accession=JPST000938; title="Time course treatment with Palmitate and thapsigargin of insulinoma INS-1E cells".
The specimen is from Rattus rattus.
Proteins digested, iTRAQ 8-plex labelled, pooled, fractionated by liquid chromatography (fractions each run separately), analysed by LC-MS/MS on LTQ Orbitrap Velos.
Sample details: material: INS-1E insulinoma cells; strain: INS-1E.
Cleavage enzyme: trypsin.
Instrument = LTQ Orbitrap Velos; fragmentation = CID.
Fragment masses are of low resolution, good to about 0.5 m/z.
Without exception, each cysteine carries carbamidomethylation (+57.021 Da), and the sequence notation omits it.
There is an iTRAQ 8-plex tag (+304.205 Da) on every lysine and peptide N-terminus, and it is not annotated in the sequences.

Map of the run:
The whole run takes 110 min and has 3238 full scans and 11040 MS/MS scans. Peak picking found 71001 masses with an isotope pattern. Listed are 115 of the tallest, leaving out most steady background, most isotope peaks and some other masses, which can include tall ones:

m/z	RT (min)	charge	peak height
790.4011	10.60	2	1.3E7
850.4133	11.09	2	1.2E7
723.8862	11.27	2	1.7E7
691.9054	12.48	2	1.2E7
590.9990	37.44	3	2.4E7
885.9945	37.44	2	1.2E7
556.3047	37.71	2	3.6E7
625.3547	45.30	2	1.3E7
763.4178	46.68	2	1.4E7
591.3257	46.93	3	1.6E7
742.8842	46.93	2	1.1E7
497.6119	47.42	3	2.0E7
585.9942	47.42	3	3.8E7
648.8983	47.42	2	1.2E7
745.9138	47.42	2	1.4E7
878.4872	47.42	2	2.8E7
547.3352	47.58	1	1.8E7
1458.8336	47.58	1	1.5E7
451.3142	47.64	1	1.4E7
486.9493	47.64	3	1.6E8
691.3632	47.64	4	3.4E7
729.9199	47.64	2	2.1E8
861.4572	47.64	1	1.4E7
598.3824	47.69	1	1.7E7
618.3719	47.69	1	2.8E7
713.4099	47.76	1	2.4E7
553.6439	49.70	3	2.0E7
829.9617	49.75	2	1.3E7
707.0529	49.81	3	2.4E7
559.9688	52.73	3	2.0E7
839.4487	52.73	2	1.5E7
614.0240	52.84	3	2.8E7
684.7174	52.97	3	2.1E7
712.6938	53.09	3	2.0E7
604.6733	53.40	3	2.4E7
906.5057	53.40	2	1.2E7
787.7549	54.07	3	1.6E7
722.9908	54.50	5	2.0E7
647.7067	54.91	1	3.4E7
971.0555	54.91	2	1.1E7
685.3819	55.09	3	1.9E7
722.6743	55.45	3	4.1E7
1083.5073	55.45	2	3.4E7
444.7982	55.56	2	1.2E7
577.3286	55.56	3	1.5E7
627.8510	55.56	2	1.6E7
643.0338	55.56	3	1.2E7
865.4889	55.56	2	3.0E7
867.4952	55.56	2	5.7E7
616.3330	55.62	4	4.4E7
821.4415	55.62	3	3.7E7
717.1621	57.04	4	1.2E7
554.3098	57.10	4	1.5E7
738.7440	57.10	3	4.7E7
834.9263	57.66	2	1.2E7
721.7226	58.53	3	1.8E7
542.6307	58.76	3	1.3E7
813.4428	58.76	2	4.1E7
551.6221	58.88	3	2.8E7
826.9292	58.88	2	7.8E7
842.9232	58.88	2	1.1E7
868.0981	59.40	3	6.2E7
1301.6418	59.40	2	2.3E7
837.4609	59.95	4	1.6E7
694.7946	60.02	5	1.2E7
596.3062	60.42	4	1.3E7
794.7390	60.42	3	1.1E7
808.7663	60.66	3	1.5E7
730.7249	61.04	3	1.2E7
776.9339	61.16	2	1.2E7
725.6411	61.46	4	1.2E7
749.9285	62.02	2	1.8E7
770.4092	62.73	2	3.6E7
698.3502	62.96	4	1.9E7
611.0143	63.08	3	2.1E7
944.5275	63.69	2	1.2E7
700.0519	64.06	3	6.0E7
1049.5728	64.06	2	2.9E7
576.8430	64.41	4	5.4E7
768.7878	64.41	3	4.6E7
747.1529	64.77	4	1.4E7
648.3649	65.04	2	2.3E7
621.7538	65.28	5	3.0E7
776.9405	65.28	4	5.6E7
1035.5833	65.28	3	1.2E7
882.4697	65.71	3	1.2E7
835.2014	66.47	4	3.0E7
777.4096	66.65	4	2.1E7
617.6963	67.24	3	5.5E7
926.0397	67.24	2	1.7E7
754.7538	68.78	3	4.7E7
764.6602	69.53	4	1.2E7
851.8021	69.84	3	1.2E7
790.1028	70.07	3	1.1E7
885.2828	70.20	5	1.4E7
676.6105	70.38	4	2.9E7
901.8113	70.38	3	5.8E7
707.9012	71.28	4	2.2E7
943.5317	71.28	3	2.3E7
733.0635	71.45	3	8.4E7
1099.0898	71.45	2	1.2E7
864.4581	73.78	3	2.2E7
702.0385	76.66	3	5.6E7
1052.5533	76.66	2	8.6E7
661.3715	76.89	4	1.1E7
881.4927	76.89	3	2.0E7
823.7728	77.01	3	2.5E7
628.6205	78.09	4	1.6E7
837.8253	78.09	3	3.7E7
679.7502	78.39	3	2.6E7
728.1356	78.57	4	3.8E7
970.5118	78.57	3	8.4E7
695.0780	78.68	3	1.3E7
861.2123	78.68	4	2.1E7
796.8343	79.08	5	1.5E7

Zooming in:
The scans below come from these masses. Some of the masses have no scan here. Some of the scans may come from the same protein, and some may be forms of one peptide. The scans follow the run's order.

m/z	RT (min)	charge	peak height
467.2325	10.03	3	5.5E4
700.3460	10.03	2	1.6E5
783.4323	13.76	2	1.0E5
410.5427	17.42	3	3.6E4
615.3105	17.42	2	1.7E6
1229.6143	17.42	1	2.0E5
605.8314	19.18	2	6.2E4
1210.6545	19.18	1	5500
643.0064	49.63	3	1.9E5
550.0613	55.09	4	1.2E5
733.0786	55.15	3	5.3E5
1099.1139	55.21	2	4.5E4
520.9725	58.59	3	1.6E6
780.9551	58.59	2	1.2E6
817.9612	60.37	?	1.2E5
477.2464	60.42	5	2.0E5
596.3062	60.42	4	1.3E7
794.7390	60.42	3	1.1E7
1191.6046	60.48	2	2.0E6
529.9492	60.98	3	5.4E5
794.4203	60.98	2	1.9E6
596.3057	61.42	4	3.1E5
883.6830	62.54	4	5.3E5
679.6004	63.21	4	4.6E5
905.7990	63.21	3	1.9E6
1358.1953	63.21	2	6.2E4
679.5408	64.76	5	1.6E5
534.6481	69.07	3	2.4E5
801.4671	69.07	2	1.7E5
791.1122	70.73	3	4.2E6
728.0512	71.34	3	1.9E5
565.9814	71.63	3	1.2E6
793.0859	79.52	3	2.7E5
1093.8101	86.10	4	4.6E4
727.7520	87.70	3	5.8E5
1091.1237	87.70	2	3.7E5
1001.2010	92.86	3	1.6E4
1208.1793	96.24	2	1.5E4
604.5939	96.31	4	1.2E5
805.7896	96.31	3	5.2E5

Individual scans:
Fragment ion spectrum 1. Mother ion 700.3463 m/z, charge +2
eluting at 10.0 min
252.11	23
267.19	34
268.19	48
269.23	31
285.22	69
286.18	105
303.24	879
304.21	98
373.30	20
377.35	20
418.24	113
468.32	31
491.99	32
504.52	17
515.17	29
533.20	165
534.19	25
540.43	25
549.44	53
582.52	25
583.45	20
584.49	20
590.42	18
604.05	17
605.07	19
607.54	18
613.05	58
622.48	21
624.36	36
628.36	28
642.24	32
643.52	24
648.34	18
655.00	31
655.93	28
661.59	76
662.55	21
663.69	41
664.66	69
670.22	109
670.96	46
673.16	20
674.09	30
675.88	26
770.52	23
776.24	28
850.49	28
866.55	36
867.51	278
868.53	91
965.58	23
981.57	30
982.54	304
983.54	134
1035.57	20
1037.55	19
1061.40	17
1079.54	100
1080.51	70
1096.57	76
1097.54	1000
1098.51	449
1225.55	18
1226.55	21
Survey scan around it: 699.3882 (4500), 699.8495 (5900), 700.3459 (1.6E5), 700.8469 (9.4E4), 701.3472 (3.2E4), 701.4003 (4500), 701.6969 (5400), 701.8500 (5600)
Possible peptides:
  YRQDDDQR (very high, 99%)
Fragment annotation: 267.19 = y4++; 285.22 = y2-H2O; 286.18 = y2-NH3; 303.24 = y2; 418.24 = y3; 468.32 = b1; 515.17 = y4-H2O; 533.20 = y4; 534.19 = y4 M+1; 624.36 = b2; 850.49 = b4-NH3; 867.51 = b4; 868.53 = b4 M+1; 965.58 = b5-NH3; 982.54 = b5; 983.54 = b5 M+1; 1079.54 = b6-H2O; 1097.54 = b6; 1098.51 = b6 M+1; 1225.55 = b7

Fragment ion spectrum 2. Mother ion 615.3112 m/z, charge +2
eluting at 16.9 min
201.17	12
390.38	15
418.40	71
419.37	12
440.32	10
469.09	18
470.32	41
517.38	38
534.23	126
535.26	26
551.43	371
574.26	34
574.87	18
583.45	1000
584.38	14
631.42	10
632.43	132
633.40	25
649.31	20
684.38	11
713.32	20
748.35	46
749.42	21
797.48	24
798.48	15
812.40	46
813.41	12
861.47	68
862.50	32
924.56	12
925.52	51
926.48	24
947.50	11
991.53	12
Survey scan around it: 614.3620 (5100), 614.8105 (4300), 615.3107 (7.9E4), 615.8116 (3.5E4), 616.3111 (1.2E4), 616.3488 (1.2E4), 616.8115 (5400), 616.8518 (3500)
Possible peptides:
  LVDM[Oxidation]M[Oxidation]ER (high, 90%)
Fragment annotation: 390.38 = a1; 418.40 = b1; 419.37 = b1 M+1; 517.38 = b2; 632.43 = b3; 633.40 = b3 M+1; 713.32 = y5; 812.40 = y6; 813.41 = y6 M+1; 926.48 = b5

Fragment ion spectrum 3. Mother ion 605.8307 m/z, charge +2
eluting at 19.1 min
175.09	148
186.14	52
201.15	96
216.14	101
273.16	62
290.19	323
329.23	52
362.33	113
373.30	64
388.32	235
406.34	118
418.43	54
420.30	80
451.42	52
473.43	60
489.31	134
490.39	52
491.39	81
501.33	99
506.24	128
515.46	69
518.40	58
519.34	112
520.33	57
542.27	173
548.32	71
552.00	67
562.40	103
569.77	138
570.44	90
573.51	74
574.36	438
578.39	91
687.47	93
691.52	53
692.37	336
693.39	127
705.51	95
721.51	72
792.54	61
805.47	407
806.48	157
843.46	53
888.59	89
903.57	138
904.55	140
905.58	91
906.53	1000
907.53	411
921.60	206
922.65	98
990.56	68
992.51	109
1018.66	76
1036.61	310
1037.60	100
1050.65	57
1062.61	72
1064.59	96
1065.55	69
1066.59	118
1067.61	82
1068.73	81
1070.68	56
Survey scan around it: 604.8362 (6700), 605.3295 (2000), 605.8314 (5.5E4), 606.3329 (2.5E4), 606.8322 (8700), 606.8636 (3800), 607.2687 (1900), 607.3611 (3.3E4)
Possible peptides:
  TLSVSEDR (very high, 99%)
Fragment annotation: 175.09 = y1; 273.16 = y2-NH3; 290.19 = y2; 406.34 = b1; 491.39 = a2; 501.33 = b2-H2O; 506.24 = y4; 519.34 = b2; 578.39 = a3; 687.47 = b4-H2O; 692.37 = y6; 693.39 = y6 M+1; 705.51 = b4; 792.54 = b5; 805.47 = y7; 806.48 = y7 M+1; 903.57 = b6-H2O; 921.60 = b6; 922.65 = b6 M+1; 1018.66 = b7-H2O; 1036.61 = b7; 1037.60 = b7 M+1

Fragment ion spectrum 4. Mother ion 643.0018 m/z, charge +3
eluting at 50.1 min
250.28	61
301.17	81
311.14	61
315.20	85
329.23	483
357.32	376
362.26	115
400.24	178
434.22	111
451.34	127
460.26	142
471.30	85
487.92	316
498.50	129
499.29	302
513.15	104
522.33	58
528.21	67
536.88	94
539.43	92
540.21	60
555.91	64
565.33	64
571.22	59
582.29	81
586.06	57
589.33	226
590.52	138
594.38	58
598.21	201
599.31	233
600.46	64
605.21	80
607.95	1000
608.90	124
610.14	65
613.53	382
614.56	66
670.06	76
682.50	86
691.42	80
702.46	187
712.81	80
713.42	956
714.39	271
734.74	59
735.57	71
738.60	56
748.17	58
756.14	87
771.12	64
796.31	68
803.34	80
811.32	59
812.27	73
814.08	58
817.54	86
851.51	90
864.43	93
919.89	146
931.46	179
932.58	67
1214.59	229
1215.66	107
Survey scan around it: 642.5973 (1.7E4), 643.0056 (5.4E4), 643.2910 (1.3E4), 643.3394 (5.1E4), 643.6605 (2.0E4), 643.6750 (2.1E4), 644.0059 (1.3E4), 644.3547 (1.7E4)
Possible peptides:
  GHVDPGENDLETALR (high, 90%)
Fragment annotation: 250.28 = b2++; 357.32 = b4++; 362.26 = b1; 400.24 = y7-H2O++; 434.22 = b6++; 460.26 = y4; 471.30 = a2; 499.29 = b2; 555.91 = b8++; 571.22 = y5-H2O; 589.33 = y5; 598.21 = b3; 607.95 = y11++; 613.53 = b9++; 670.06 = b10++; 702.46 = y6; 713.42 = b4; 714.39 = b4 M+1; 817.54 = y7; 931.46 = y8; 932.58 = y8 M+1; 1214.59 = y11; 1215.66 = y11 M+1

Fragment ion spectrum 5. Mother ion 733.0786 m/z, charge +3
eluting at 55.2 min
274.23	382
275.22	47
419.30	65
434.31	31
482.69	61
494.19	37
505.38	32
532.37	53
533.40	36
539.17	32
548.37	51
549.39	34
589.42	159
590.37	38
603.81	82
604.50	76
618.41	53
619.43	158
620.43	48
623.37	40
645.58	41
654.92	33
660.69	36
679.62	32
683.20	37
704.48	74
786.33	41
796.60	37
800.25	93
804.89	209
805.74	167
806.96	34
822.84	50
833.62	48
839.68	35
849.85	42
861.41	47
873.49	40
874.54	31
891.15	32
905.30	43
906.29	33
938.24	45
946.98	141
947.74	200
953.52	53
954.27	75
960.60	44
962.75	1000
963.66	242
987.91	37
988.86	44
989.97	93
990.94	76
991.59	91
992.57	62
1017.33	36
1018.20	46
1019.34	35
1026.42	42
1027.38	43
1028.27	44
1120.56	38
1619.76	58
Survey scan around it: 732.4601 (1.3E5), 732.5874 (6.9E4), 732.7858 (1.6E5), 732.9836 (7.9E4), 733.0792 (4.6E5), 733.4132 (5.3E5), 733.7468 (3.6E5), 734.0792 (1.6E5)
Possible peptides:
  NLKLEGTEDLSDVR (very high, 99%)
Fragment annotation: 274.23 = y2; 419.30 = b1; 532.37 = b2; 589.42 = y5; 590.37 = y5 M+1; 603.81 = b5++; 683.20 = b7++; 704.48 = y6; 804.89 = b9++; 905.30 = b11++; 947.74 = b3-NH3; 962.75 = b12++; 991.59 = y9; 992.57 = y9 M+1; 1120.56 = y10

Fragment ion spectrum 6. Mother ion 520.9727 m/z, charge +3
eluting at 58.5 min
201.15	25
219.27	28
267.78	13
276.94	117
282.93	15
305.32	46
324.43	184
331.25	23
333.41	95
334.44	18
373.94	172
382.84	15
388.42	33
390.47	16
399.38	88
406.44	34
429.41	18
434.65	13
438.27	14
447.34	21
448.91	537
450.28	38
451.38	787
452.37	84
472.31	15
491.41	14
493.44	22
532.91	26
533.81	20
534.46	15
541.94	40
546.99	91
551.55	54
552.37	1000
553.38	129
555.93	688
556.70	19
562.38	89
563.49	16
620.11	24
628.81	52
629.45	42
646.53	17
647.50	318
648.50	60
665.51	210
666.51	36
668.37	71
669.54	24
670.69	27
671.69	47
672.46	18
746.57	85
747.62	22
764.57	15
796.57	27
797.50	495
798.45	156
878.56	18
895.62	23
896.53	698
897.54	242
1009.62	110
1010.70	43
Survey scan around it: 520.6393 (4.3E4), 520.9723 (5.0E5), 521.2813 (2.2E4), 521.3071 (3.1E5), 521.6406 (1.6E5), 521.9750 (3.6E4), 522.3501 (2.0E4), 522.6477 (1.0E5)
Possible peptides:
  TDFEVLTK (very high, 99%)
Fragment annotation: 276.94 = y2++; 333.41 = y3++; 373.94 = y4-H2O++; 399.38 = b4++; 406.44 = b1; 447.34 = y5++; 448.91 = b5++; 451.38 = y1; 452.37 = y1 M+1; 493.44 = a2; 546.99 = b7-H2O++; 552.37 = y2; 553.38 = y2 M+1; 555.93 = b7++; 647.50 = y3-H2O; 665.51 = y3; 666.51 = y3 M+1; 668.37 = b3; 669.54 = b3 M+1; 746.57 = y4-H2O; 747.62 = y4-H2O M+1; 764.57 = y4; 797.50 = b4; 798.45 = b4 M+1; 896.53 = b5; 897.54 = b5 M+1; 1009.62 = b6; 1010.70 = b6 M+1

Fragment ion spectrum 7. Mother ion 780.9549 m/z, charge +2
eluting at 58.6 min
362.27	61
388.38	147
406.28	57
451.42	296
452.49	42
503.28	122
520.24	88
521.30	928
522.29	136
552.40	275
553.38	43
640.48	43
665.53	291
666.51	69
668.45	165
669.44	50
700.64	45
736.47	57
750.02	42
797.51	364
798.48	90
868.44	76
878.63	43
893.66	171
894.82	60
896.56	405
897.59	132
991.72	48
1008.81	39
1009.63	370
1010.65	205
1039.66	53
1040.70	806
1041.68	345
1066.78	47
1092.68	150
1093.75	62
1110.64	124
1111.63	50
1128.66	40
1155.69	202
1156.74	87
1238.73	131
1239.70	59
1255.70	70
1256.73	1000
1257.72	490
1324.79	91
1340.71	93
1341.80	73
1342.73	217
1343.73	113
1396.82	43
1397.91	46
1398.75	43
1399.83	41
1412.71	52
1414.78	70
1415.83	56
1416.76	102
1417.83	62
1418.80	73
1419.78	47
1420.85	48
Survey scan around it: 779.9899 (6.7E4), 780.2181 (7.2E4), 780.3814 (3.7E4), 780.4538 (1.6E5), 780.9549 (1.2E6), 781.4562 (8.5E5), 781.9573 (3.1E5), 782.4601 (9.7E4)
The same neutral mass as scan 6, in a different charge state and at about the same time. Shared peaks include that scan's b1, b3, b4, b5, b6, y1, y2 and y3.
Possible peptides:
  TDFEVLTK (very high, 99%)
Fragment annotation: 406.28 = b1; 451.42 = y1; 452.49 = y1 M+1; 503.28 = b2-H2O; 521.30 = b2; 522.29 = b2 M+1; 552.40 = y2; 553.38 = y2 M+1; 640.48 = a3; 665.53 = y3; 666.51 = y3 M+1; 668.45 = b3; 669.44 = b3 M+1; 797.51 = b4; 798.48 = b4 M+1; 878.63 = b5-H2O; 893.66 = y5; 894.82 = y5 M+1; 896.56 = b5; 897.59 = b5 M+1; 991.72 = b6-H2O; 1009.63 = b6; 1010.65 = b6 M+1; 1040.70 = y6; 1041.68 = y6 M+1; 1092.68 = b7-H2O; 1093.75 = b7-H2O M+1; 1110.64 = b7; 1111.63 = b7 M+1; 1155.69 = y7; 1156.74 = y7 M+1

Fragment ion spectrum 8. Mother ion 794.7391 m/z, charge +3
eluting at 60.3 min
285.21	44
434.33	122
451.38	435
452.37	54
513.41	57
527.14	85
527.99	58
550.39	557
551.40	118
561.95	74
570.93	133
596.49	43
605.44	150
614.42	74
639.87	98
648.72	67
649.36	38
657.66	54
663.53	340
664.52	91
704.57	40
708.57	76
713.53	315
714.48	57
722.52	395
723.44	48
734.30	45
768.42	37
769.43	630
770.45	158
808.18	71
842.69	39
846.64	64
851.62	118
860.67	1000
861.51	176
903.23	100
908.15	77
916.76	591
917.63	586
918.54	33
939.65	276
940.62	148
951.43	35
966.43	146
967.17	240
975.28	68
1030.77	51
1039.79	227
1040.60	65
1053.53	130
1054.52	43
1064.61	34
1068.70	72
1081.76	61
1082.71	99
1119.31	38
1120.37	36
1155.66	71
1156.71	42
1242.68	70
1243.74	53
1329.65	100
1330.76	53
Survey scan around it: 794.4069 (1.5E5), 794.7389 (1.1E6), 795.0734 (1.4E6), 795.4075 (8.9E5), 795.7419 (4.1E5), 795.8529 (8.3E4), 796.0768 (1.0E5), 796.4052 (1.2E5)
Possible peptides:
  EGYDFHSSSEFEIVK (very high, 99%)
Fragment annotation: 434.33 = b1; 451.38 = y1; 452.37 = y1 M+1; 527.14 = b6++; 550.39 = y2; 551.40 = y2 M+1; 561.95 = b7-H2O++; 570.93 = b7++; 605.44 = b8-H2O++; 614.42 = b8++; 663.53 = y3; 664.52 = y3 M+1; 713.53 = b10-H2O++; 722.52 = b10++; 769.43 = b4; 770.45 = b4 M+1; 851.62 = b12-H2O++; 860.67 = b12++; 916.76 = b13++; 939.65 = y5; 940.62 = y5 M+1; 975.28 = y14++; 1053.53 = b6; 1054.52 = b6 M+1; 1068.70 = y6; 1155.66 = y7; 1156.71 = y7 M+1; 1242.68 = y8; 1243.74 = y8 M+1; 1329.65 = y9; 1330.76 = y9 M+1

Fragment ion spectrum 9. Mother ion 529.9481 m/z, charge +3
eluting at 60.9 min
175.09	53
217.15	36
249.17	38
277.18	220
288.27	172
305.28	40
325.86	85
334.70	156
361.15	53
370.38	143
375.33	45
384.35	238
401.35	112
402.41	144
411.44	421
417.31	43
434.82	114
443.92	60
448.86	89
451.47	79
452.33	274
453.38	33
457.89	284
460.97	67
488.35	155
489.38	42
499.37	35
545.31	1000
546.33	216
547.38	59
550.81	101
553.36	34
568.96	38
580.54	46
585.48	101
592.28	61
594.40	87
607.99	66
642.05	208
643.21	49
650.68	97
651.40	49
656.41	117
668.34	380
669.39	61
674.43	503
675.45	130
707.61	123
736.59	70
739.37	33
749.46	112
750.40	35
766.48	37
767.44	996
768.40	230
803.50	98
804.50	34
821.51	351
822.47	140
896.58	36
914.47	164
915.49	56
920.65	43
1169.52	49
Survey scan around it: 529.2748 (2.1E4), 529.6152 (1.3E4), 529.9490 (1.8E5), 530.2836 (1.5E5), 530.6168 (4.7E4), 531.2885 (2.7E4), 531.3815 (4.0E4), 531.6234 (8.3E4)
Possible peptides:
  M[Oxidation]TDVFEGSIIR (very high, 99%)
Fragment annotation: 175.09 = y1; 277.18 = b2++; 288.27 = y2; 334.70 = b3++; 384.35 = b4++ or y3-NH3; 401.35 = y3; 402.41 = y7-H2O++; 411.44 = y7++; 448.86 = b5-H2O++; 452.33 = b1; 453.38 = b1 M+1; 457.89 = b5++; 460.97 = y8++; 488.35 = y4; 489.38 = y4 M+1; 545.31 = y5; 546.33 = y5 M+1; 550.81 = b7++; 553.36 = b2; 568.96 = y10++; 585.48 = b8-H2O++; 594.40 = b8++; 642.05 = b9-H2O++; 650.68 = b9++; 656.41 = y6-H2O; 668.34 = b3; 669.39 = b3 M+1; 674.43 = y6; 675.45 = y6 M+1; 707.61 = b10++; 749.46 = b4-H2O; 750.40 = b4-H2O M+1; 767.44 = b4; 768.40 = b4 M+1; 803.50 = y7-H2O; 821.51 = y7; 822.47 = y7 M+1; 896.58 = b5-H2O; 914.47 = b5; 915.49 = b5 M+1; 920.65 = y8

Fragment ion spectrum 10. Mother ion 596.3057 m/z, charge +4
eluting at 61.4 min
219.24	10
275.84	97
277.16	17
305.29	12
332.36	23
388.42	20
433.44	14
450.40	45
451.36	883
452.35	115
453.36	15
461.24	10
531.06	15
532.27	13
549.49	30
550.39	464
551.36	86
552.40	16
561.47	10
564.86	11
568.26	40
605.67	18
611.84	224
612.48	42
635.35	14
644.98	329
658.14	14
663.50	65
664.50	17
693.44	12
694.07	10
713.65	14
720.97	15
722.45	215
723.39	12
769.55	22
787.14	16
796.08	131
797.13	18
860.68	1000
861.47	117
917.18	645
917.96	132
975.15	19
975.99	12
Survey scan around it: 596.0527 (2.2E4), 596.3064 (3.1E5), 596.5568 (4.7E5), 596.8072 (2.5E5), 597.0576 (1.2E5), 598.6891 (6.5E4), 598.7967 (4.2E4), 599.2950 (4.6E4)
Same neutral mass as scan 8, in a different charge state. Shared peaks include that scan's b4, b10++, b12++, b13++, y1, y2 and y3.
Possible peptides:
  EGYDFHSSSEFEIVK (very high, 99%)
Fragment annotation: 275.84 = y2++; 332.36 = y3++; 451.36 = y1; 452.35 = y1 M+1; 550.39 = y2; 551.36 = y2 M+1; 663.50 = y3; 664.50 = y3 M+1; 722.45 = b10++; 769.55 = b4; 796.08 = b11++; 860.68 = b12++; 917.18 = b13++

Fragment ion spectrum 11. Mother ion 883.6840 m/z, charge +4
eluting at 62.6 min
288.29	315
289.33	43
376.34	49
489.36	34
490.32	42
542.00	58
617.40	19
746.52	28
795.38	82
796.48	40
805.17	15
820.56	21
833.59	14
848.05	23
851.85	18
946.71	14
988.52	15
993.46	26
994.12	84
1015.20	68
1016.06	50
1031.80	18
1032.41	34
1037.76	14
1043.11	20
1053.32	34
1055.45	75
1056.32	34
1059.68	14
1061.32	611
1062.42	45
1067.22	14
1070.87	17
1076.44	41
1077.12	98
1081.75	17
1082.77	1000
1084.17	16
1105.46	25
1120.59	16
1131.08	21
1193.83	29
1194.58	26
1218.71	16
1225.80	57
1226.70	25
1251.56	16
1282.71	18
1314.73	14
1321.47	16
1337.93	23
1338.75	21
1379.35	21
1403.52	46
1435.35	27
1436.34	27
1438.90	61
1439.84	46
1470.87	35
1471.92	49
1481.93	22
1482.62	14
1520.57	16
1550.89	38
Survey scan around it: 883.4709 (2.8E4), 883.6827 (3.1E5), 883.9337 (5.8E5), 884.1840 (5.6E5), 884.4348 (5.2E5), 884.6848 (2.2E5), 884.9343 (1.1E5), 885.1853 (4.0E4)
Possible peptides:
  AIQESLLTNM[Oxidation]EGRCPGGLSDSSRFDSDLR (high, 90%)
Fragment annotation: 288.29 = y2; 376.34 = b1; 489.36 = b2; 490.32 = y4; 542.00 = y9++; 746.52 = b4; 795.38 = b12-H2O++ or y15-H2O++; 833.59 = b5; 1059.68 = b7; 1082.77 = y9; 1225.80 = b20++; 1550.89 = b11

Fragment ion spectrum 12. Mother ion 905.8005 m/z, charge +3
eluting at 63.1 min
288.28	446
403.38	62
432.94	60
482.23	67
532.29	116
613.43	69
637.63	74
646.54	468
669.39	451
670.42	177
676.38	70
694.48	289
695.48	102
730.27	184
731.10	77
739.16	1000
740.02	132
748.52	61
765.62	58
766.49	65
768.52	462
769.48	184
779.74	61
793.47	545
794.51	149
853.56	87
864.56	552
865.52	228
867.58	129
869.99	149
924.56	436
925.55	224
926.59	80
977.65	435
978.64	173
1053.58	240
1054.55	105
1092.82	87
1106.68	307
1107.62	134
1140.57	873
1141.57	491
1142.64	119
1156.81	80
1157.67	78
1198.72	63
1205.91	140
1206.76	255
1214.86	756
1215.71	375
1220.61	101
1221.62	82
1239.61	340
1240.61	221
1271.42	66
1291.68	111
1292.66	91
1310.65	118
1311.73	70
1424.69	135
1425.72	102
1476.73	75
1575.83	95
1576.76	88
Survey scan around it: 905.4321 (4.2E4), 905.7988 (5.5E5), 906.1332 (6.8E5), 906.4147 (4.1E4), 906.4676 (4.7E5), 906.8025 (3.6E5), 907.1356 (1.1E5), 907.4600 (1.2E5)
Possible peptides:
  SSSQVALENANAVSEGVVHEDLR (very high, 99%)
Fragment annotation: 288.28 = y2; 403.38 = y3; 432.94 = b6++; 532.29 = y4; 646.54 = b10++; 669.39 = y5; 670.42 = y5 M+1; 676.38 = b4-H2O; 694.48 = b4; 695.48 = b4 M+1; 739.16 = b12++; 748.52 = y14++; 768.52 = y6; 769.48 = y6 M+1; 793.47 = b5; 794.51 = b5 M+1; 864.56 = b6; 865.52 = b6 M+1; 867.58 = y7; 869.99 = y16++; 924.56 = y8; 925.55 = y8 M+1; 977.65 = b7; 978.64 = b7 M+1; 1053.58 = y9; 1054.55 = y9 M+1; 1092.82 = b19++; 1106.68 = b8; 1107.62 = b8 M+1; 1140.57 = y10; 1141.57 = y10 M+1; 1205.91 = b21-H2O++; 1214.86 = b21++; 1220.61 = b9; 1221.62 = b9 M+1; 1239.61 = y11; 1240.61 = y11 M+1; 1271.42 = b22++; 1291.68 = b10; 1292.66 = b10 M+1; 1310.65 = y12; 1311.73 = y12 M+1; 1424.69 = y13; 1425.72 = y13 M+1; 1476.73 = b12; 1575.83 = b13; 1576.76 = b13 M+1

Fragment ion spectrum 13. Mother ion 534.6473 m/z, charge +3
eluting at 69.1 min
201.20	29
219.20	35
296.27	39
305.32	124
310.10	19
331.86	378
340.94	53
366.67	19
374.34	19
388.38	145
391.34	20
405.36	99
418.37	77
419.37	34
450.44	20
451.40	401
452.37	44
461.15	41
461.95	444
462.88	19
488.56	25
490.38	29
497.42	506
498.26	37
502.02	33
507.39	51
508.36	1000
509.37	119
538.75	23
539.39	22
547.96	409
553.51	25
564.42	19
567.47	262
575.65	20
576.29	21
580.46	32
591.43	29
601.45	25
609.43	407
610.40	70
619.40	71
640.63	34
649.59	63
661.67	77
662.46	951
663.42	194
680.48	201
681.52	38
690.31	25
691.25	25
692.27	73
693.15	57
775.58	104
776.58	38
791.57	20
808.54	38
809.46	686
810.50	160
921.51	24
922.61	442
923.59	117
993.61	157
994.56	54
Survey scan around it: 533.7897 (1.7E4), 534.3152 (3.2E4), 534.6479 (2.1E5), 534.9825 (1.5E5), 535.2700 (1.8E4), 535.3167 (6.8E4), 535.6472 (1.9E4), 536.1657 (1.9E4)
Possible peptides:
  IDEFLATGK (very high, 99%)
Fragment annotation: 305.32 = y3++; 331.86 = b3++ or y4-H2O++; 340.94 = y4++; 388.38 = y5-H2O++; 405.36 = b4++; 418.37 = b1; 451.40 = y1; 452.37 = y1 M+1; 461.95 = b5++; 490.38 = y2-H2O; 497.42 = b6++; 508.36 = y2; 509.37 = y2 M+1; 547.96 = b7++; 567.47 = b8-H2O++; 591.43 = y3-H2O; 609.43 = y3; 610.40 = y3 M+1; 662.46 = b3; 663.42 = b3 M+1; 680.48 = y4; 681.52 = y4 M+1; 775.58 = y5-H2O; 776.58 = y5-H2O M+1; 809.46 = b4; 810.50 = b4 M+1; 922.61 = b5; 923.59 = b5 M+1; 993.61 = b6; 994.56 = b6 M+1

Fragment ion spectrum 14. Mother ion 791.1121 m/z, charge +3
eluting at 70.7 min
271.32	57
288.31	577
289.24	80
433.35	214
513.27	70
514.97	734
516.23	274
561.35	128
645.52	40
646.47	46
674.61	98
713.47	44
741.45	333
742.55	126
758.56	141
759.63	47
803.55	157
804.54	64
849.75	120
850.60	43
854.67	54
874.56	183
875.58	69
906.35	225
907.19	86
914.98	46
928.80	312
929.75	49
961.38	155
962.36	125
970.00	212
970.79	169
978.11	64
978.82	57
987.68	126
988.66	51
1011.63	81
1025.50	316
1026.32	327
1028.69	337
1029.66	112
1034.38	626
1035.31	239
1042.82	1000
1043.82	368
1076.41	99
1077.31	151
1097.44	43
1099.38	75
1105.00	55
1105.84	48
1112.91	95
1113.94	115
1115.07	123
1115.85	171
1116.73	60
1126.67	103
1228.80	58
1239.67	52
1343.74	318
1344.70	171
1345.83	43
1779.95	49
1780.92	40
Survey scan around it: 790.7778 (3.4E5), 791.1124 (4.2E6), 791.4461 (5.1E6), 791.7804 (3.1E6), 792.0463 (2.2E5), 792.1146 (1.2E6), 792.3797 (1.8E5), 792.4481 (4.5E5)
Possible peptides:
  QQLEALQLDGGRLEVELR (very high, 99%)
Fragment annotation: 271.32 = y2-NH3; 288.31 = y2; 433.35 = b1; 514.97 = y9++; 561.35 = b2; 645.52 = y5; 646.47 = a3; 674.61 = b3; 741.45 = y6-NH3; 742.55 = y6-NH3 M+1; 758.56 = y6; 759.63 = y6 M+1; 803.55 = b4; 804.54 = b4 M+1; 849.75 = y15++; 874.56 = b5; 875.58 = b5 M+1; 906.35 = y16++; 928.80 = b14++; 970.00 = y17++; 978.11 = b15++; 987.68 = b6; 988.66 = b6 M+1; 1011.63 = y9-NH3; 1028.69 = y9; 1029.66 = y9 M+1; 1042.82 = b16++; 1099.38 = b17++; 1115.85 = b7; 1116.73 = b7 M+1; 1126.67 = y10-NH3; 1228.80 = b8; 1239.67 = y11-NH3; 1343.74 = b9; 1344.70 = b9 M+1

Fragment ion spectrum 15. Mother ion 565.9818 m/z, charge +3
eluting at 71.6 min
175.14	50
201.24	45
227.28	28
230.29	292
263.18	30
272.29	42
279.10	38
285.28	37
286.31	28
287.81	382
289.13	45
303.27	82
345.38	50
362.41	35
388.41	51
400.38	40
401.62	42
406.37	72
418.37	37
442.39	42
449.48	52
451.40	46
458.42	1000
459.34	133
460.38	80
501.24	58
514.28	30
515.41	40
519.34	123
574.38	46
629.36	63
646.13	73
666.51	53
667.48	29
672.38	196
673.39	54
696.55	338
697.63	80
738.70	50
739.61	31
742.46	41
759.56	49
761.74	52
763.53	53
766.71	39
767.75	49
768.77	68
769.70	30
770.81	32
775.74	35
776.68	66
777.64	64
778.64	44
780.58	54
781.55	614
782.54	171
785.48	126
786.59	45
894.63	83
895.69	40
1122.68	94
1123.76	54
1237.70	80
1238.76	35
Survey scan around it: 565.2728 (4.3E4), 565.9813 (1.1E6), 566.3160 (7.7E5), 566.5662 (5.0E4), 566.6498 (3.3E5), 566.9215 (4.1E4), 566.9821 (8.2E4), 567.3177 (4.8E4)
Possible peptides:
  TLFDILDDRQR (very high, 99%)
Fragment annotation: 175.14 = y1; 230.29 = y3++; 285.28 = y2-H2O; 287.81 = y4++; 303.27 = y2; 345.38 = y5++; 406.37 = b1; 458.42 = y7++; 459.34 = y3; 519.34 = b2; 574.38 = y4; 646.13 = y10++; 666.51 = b3; 667.48 = b3 M+1; 672.38 = y5-NH3; 673.39 = y5-NH3 M+1; 763.53 = b4-H2O; 781.55 = b4; 782.54 = b4 M+1; 785.48 = y6-NH3; 786.59 = y6-NH3 M+1; 894.63 = b5; 895.69 = b5 M+1; 1122.68 = b7; 1123.76 = b7 M+1; 1237.70 = b8; 1238.76 = b8 M+1

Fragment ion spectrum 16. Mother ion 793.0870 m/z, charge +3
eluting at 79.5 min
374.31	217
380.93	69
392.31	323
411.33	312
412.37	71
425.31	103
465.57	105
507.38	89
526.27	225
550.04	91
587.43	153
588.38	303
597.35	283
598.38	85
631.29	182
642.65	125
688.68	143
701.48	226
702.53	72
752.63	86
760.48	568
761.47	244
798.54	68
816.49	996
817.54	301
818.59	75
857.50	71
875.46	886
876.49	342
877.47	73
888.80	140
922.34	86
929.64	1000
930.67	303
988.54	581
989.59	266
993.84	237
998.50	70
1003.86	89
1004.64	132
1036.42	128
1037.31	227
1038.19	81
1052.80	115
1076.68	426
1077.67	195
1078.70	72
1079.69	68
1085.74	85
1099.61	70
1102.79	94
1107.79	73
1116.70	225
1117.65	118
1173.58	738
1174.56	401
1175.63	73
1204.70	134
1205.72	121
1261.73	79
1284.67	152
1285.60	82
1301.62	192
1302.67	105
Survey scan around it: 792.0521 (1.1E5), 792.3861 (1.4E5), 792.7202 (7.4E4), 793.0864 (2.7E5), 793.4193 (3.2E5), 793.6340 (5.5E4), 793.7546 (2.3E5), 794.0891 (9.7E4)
Possible peptides:
  SPVLDLFQGQLDYADHVR (very high, 99%)
Fragment annotation: 380.93 = y6++; 392.31 = b1; 411.33 = y3; 412.37 = y3 M+1; 526.27 = y4; 587.43 = y10++; 588.38 = b3; 597.35 = y5; 598.38 = y5 M+1; 631.29 = b9++; 701.48 = b4; 702.53 = b4 M+1; 760.48 = y6; 761.47 = y6 M+1; 798.54 = b5-H2O; 816.49 = b5; 817.54 = b5 M+1; 857.50 = y7-H2O; 875.46 = y7; 876.49 = y7 M+1; 929.64 = b6; 930.67 = b6 M+1; 988.54 = y8; 989.59 = y8 M+1; 993.84 = y17++; 1052.80 = b16++; 1076.68 = b7; 1077.67 = b7 M+1; 1099.61 = y9-NH3; 1116.70 = y9; 1117.65 = y9 M+1; 1173.58 = y10; 1174.56 = y10 M+1; 1204.70 = b8; 1205.72 = b8 M+1; 1261.73 = b9; 1284.67 = y11-NH3; 1285.60 = y11-NH3 M+1; 1301.62 = y11; 1302.67 = y11 M+1

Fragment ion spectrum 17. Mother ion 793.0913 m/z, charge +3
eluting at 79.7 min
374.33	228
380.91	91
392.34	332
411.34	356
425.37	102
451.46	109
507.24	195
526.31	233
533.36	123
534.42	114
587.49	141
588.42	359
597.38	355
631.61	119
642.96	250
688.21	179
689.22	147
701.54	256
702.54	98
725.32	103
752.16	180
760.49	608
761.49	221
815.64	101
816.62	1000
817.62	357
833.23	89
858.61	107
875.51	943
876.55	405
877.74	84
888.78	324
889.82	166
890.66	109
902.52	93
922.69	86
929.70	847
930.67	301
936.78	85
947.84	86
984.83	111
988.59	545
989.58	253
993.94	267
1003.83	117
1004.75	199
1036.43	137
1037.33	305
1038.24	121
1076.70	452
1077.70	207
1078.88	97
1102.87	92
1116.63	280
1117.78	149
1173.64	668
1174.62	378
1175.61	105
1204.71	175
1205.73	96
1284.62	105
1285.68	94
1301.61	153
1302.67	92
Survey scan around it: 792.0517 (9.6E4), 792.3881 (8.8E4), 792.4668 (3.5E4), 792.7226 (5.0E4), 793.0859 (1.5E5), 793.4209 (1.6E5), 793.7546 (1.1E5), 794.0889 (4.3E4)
Same precursor as scan 16 and at about the same time. Recurring here: scan 16's y6++, y7, y8, y9, y10, y10++, y11 and y17++.
Possible peptides:
  SPVLDLFQGQLDYADHVR (high, 90%)
Fragment annotation: 380.91 = y6++; 392.34 = b1; 411.34 = y3; 526.31 = y4; 587.49 = y10++; 588.42 = b3; 597.38 = y5; 631.61 = b9++; 701.54 = b4; 702.54 = b4 M+1; 752.16 = b11++; 760.49 = y6; 761.49 = y6 M+1; 816.62 = b5; 817.62 = b5 M+1; 875.51 = y7; 876.55 = y7 M+1; 929.70 = b6; 930.67 = b6 M+1; 988.59 = y8; 989.58 = y8 M+1; 993.94 = y17++; 1076.70 = b7; 1077.70 = b7 M+1; 1116.63 = y9; 1117.78 = y9 M+1; 1173.64 = y10; 1174.62 = y10 M+1; 1204.71 = b8; 1205.73 = b8 M+1; 1301.61 = y11; 1302.67 = y11 M+1

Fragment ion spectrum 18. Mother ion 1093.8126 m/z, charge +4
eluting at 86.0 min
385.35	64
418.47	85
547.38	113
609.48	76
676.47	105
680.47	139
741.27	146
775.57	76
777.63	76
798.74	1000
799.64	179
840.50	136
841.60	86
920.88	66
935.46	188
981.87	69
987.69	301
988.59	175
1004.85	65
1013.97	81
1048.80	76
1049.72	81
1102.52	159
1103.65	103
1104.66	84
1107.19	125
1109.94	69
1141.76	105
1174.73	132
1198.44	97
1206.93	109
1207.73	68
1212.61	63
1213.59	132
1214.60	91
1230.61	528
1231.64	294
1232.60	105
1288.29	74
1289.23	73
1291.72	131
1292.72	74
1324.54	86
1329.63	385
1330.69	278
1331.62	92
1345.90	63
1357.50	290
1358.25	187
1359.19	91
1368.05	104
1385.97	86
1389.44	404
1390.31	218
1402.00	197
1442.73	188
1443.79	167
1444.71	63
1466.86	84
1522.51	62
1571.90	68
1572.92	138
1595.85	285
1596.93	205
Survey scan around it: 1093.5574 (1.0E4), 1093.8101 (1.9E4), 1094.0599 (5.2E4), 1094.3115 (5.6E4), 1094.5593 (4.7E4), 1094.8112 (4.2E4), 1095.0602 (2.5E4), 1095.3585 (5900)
Possible peptides:
  LEEVCLKDPM[Oxidation]SVADSLYNLQLVQDFCASHLPR (very high, 99%)
Fragment annotation: 385.35 = y3; 547.38 = b2; 609.48 = y5; 676.47 = b3; 680.47 = y6; 741.27 = b7++; 775.57 = b4; 798.74 = b8++; 840.50 = y7; 841.60 = y7 M+1; 935.46 = b5; 987.69 = y8; 988.59 = y8 M+1; 1102.52 = y9; 1103.65 = y9 M+1; 1206.93 = b16++; 1212.61 = y10-H2O; 1213.59 = y10-NH3; 1214.60 = y10-NH3 M+1; 1230.61 = y10; 1231.64 = y10 M+1; 1288.29 = b17++; 1329.63 = y11; 1330.69 = y11 M+1; 1389.44 = y24++; 1402.00 = b19++; 1442.73 = y12; 1443.79 = y12 M+1; 1522.51 = b21++; 1571.90 = b22++; 1595.85 = b8; 1596.93 = b8 M+1

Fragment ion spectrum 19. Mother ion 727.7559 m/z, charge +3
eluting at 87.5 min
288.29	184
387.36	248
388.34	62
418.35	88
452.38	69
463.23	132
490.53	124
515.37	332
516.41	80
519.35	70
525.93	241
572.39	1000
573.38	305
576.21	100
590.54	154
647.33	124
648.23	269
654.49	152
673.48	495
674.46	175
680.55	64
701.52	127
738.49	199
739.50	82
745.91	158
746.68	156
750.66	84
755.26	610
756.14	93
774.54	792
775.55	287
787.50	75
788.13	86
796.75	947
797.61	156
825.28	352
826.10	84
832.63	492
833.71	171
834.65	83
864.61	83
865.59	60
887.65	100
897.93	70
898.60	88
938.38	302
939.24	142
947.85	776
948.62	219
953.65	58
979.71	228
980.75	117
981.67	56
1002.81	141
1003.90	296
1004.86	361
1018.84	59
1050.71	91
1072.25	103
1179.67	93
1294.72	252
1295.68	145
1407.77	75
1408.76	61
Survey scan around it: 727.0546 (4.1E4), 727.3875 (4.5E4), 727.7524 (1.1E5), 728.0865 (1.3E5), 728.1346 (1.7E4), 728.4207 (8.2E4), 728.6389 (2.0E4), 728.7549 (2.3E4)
Possible peptides:
  LTSIIFAEDITTGQVLR (high, 90%)
Fragment annotation: 288.29 = y2; 387.36 = y3; 388.34 = y3 M+1; 418.35 = b1; 490.53 = b6++; 515.37 = y4; 516.41 = y4 M+1; 519.35 = b2; 525.93 = b7++; 572.39 = y5; 573.38 = y5 M+1; 590.54 = b8++; 648.23 = b9++; 673.48 = y6; 674.46 = y6 M+1; 701.52 = b4-H2O; 755.26 = b11++; 774.54 = y7; 775.55 = y7 M+1; 796.75 = b12-H2O++; 825.28 = b13-H2O++; 832.63 = b5; 833.71 = b5 M+1; 887.65 = y8; 897.93 = b14++; 947.85 = b15++; 979.71 = b6; 980.75 = b6 M+1; 1050.71 = b7; 1179.67 = b8; 1294.72 = b9; 1295.68 = b9 M+1; 1407.77 = b10; 1408.76 = b10 M+1

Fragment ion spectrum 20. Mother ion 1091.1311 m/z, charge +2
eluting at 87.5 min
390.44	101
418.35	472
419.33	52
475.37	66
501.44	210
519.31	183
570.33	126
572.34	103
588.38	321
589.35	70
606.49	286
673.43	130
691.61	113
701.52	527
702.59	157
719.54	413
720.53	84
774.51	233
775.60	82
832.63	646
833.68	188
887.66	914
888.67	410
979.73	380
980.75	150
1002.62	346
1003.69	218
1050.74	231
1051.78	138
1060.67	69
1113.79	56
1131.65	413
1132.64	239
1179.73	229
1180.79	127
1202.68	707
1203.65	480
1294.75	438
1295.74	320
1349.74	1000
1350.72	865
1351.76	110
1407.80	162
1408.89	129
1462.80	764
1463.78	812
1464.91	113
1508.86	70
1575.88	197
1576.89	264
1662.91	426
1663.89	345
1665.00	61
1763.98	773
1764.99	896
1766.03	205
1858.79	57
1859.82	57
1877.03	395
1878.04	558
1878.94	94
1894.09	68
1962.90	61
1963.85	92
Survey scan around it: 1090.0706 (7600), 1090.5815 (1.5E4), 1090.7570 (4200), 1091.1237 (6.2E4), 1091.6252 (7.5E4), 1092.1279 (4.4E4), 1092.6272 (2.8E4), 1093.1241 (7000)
The same neutral mass as scan 19, at another charge and at about the same time. Recurring here: that scan's b7, b8, b9, b10, y5, y6, y7 and y8.
Possible peptides:
  LTSIIFAEDITTGQVLR (high, 90%)
Fragment annotation: 390.44 = a1; 418.35 = b1; 419.33 = b1 M+1; 501.44 = b2-H2O; 519.31 = b2; 572.34 = y5; 588.38 = b3-H2O; 589.35 = b3-H2O M+1; 606.49 = b3; 673.43 = y6; 691.61 = a4; 701.52 = b4-H2O; 702.59 = b4-H2O M+1; 719.54 = b4; 720.53 = b4 M+1; 774.51 = y7; 775.60 = y7 M+1; 832.63 = b5; 833.68 = b5 M+1; 887.66 = y8; 888.67 = y8 M+1; 979.73 = b6; 980.75 = b6 M+1; 1002.62 = y9; 1003.69 = y9 M+1; 1050.74 = b7; 1051.78 = b7 M+1; 1113.79 = y10-H2O; 1131.65 = y10; 1132.64 = y10 M+1; 1179.73 = b8; 1180.79 = b8 M+1; 1202.68 = y11; 1203.65 = y11 M+1; 1294.75 = b9; 1295.74 = b9 M+1; 1349.74 = y12; 1350.72 = y12 M+1; 1407.80 = b10; 1408.89 = b10 M+1; 1462.80 = y13; 1463.78 = y13 M+1; 1508.86 = b11; 1575.88 = y14; 1662.91 = y15; 1663.89 = y15 M+1; 1763.98 = y16; 1764.99 = y16 M+1; 1877.03 = b15-NH3; 1878.04 = b15-NH3 M+1; 1894.09 = b15

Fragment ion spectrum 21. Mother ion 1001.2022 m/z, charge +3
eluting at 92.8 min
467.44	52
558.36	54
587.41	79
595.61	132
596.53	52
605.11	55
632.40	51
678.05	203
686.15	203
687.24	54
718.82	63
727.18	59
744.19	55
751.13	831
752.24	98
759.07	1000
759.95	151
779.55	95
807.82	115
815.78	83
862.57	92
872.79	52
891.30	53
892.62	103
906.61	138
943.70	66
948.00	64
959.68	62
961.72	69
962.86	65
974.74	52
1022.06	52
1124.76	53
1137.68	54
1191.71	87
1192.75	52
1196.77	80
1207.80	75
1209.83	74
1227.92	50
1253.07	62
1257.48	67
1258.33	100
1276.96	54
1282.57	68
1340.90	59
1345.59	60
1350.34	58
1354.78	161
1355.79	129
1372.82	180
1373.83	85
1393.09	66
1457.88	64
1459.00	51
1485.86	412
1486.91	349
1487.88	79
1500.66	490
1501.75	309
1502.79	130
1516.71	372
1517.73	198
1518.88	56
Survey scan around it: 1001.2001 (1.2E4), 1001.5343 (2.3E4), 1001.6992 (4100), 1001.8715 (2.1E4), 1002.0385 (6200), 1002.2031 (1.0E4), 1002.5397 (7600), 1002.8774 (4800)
Possible peptides:
  ILTFLESTYIPPSYISEM[Dioxidation]EK (low, 40%)
Fragment annotation: 632.40 = b3; 759.07 = y10++; 779.55 = b4; 815.78 = y11++; 892.62 = b5; 1022.06 = b15++; 1191.71 = b8-H2O; 1192.75 = b8-H2O M+1; 1209.83 = b8; 1354.78 = b9-H2O; 1355.79 = b9-H2O M+1; 1372.82 = b9; 1373.83 = b9 M+1; 1485.86 = b10; 1486.91 = b10 M+1; 1516.71 = y10; 1517.73 = y10 M+1

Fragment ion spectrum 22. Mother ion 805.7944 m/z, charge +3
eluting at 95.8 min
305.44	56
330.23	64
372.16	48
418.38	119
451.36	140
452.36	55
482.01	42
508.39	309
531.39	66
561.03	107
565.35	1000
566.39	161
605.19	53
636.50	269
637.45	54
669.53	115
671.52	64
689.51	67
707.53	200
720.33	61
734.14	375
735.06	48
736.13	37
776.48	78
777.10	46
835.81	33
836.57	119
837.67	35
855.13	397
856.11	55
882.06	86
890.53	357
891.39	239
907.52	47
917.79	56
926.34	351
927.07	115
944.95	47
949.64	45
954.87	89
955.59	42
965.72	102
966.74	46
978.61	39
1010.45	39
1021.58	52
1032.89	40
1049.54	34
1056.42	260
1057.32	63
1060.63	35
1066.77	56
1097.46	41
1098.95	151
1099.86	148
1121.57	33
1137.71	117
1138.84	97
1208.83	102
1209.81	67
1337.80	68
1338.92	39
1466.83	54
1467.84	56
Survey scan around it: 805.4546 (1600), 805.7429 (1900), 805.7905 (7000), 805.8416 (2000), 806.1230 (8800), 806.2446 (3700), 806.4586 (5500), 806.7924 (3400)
Possible peptides:
  LLGTIYTAAEEIEAAGGK (high, 90%)
Fragment annotation: 418.38 = b1; 451.36 = y1; 452.36 = y1 M+1; 508.39 = y2; 531.39 = b2; 565.35 = y3; 566.39 = y3 M+1; 605.19 = b9++; 636.50 = y4; 637.45 = y4 M+1; 669.53 = b10++; 671.52 = b4-H2O; 707.53 = y5; 734.14 = b11++; 836.57 = y6; 837.67 = y6 M+1; 855.13 = b13++; 890.53 = b14++; 926.34 = b15++; 949.64 = y7; 954.87 = b16++; 965.72 = b6; 966.74 = b6 M+1; 1060.63 = y8-H2O; 1066.77 = b7; 1137.71 = b8; 1138.84 = b8 M+1; 1208.83 = b9; 1209.81 = b9 M+1; 1337.80 = b10; 1338.92 = b10 M+1; 1466.83 = b11; 1467.84 = b11 M+1

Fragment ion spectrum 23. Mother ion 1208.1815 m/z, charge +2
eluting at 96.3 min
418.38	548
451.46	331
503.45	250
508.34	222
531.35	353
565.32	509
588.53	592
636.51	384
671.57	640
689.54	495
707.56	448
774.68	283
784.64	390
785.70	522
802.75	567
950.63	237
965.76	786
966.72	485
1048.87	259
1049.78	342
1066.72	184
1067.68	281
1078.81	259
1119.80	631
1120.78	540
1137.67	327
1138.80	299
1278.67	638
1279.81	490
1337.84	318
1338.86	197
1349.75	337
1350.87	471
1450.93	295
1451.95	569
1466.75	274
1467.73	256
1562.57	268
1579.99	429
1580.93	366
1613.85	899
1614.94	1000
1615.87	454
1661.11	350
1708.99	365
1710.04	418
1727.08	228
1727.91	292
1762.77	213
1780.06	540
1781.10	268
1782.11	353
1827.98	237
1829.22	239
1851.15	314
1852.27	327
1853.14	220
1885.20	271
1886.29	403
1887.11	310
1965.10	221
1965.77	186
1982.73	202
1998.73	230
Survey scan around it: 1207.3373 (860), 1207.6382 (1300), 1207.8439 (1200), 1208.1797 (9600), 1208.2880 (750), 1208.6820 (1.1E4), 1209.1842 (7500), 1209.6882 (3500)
The same neutral mass as scan 22, in a different charge state and at about the same time. Shared peaks include scan 22's b8, b10, b11, y1, y2, y3, y4 and y5.
Possible peptides:
  LLGTIYTAAEEIEAAGGK (very high, 99%)
Fragment annotation: 418.38 = b1; 451.46 = y1; 503.45 = a2; 508.34 = y2; 531.35 = b2; 565.32 = y3; 588.53 = b3; 636.51 = y4; 671.57 = b4-H2O; 689.54 = b4; 707.56 = y5; 774.68 = a5; 784.64 = b5-H2O; 802.75 = b5; 965.76 = b6; 966.72 = b6 M+1; 1066.72 = b7; 1078.81 = y8; 1119.80 = b8-H2O; 1120.78 = b8-H2O M+1; 1137.67 = b8; 1278.67 = y10; 1279.81 = y10 M+1; 1337.84 = b10; 1338.86 = b10 M+1; 1349.75 = y11; 1450.93 = y12; 1466.75 = b11; 1467.73 = b11 M+1; 1579.99 = b12; 1580.93 = b12 M+1; 1613.85 = y13; 1614.94 = y13 M+1; 1708.99 = b13; 1727.08 = y14; 1727.91 = y14 M+1; 1780.06 = b14; 1781.10 = b14 M+1; 1827.98 = y15; 1851.15 = b15; 1852.27 = b15 M+1; 1885.20 = y16; 1965.10 = b17

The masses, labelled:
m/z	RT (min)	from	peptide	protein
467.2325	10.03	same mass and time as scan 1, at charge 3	YRQDDDQR	Snd1
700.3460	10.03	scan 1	YRQDDDQR	Snd1
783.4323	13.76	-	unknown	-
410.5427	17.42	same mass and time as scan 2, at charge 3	LVDM[Oxidation]M[Oxidation]ER	Ddx3x
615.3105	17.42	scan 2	LVDM[Oxidation]M[Oxidation]ER	Ddx3x
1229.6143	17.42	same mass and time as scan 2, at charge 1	LVDM[Oxidation]M[Oxidation]ER	Ddx3x
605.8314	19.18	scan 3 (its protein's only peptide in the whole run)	TLSVSEDR	Fbxw2 (rests on one peptide)
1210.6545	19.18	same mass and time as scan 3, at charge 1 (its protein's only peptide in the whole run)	TLSVSEDR	Fbxw2 (rests on one peptide)
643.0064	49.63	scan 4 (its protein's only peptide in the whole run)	GHVDPGENDLETALR	Nudt2 (rests on one peptide)
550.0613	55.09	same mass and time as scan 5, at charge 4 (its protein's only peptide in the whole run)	NLKLEGTEDLSDVR	Ncaph (rests on one peptide)
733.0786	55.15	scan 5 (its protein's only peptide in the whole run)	NLKLEGTEDLSDVR	Ncaph (rests on one peptide)
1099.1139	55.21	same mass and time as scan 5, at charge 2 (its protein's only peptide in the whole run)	NLKLEGTEDLSDVR	Ncaph (rests on one peptide)
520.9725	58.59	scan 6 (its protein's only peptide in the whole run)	TDFEVLTK	Map2k7 (rests on one peptide)
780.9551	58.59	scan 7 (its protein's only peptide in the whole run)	TDFEVLTK	Map2k7 (rests on one peptide)
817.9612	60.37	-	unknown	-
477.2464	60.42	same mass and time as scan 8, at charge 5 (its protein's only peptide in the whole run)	EGYDFHSSSEFEIVK	Actr1a (rests on one peptide)
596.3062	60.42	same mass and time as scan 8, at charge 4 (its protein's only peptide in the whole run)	EGYDFHSSSEFEIVK	Actr1a (rests on one peptide)
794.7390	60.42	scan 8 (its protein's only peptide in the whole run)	EGYDFHSSSEFEIVK	Actr1a (rests on one peptide)
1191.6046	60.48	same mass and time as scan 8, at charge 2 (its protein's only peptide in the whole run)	EGYDFHSSSEFEIVK	Actr1a (rests on one peptide)
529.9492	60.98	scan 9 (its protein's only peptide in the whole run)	M[Oxidation]TDVFEGSIIR	Mtrex (rests on one peptide)
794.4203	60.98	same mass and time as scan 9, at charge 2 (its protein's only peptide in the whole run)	M[Oxidation]TDVFEGSIIR	Mtrex (rests on one peptide)
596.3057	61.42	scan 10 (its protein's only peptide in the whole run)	EGYDFHSSSEFEIVK	Actr1a (rests on one peptide)
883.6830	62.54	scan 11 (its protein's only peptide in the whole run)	AIQESLLTNM[Oxidation]EGRCPGGLSDSSRFDSDLR	Ankrd13a (rests on one peptide)
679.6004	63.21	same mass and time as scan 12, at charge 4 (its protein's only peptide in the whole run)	SSSQVALENANAVSEGVVHEDLR	Nop56 (rests on one peptide)
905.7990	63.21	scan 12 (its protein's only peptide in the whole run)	SSSQVALENANAVSEGVVHEDLR	Nop56 (rests on one peptide)
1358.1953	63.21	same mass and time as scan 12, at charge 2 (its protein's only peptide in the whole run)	SSSQVALENANAVSEGVVHEDLR	Nop56 (rests on one peptide)
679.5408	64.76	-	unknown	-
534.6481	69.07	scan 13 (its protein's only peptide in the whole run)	IDEFLATGK	Polb (rests on one peptide)
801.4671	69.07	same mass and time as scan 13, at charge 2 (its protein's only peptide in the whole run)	IDEFLATGK	Polb (rests on one peptide)
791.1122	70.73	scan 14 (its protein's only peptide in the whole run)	QQLEALQLDGGRLEVELR	Krt7 (or a close relative) (rests on one peptide)
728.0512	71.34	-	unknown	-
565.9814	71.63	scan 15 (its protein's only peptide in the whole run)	TLFDILDDRQR	Sapcd2 (rests on one peptide)
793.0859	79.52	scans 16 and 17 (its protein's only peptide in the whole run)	SPVLDLFQGQLDYADHVR	Txndc11 (rests on one peptide)
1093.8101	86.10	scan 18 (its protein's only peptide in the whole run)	LEEVCLKDPM[Oxidation]SVADSLYNLQLVQDFCASHLPR	Camsap3 (rests on one peptide)
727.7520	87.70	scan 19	LTSIIFAEDITTGQVLR	Nup210
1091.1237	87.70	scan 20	LTSIIFAEDITTGQVLR	Nup210
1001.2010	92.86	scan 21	ILTFLESTYIPPSYISEM[Dioxidation]EK (only a guess)	Nup210, if the peptide is right
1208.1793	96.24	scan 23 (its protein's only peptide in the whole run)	LLGTIYTAAEEIEAAGGK	Hsdl2 (rests on one peptide)
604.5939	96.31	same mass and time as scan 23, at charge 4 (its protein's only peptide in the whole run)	LLGTIYTAAEEIEAAGGK	Hsdl2 (rests on one peptide)
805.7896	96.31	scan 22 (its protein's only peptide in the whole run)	LLGTIYTAAEEIEAAGGK	Hsdl2 (rests on one peptide)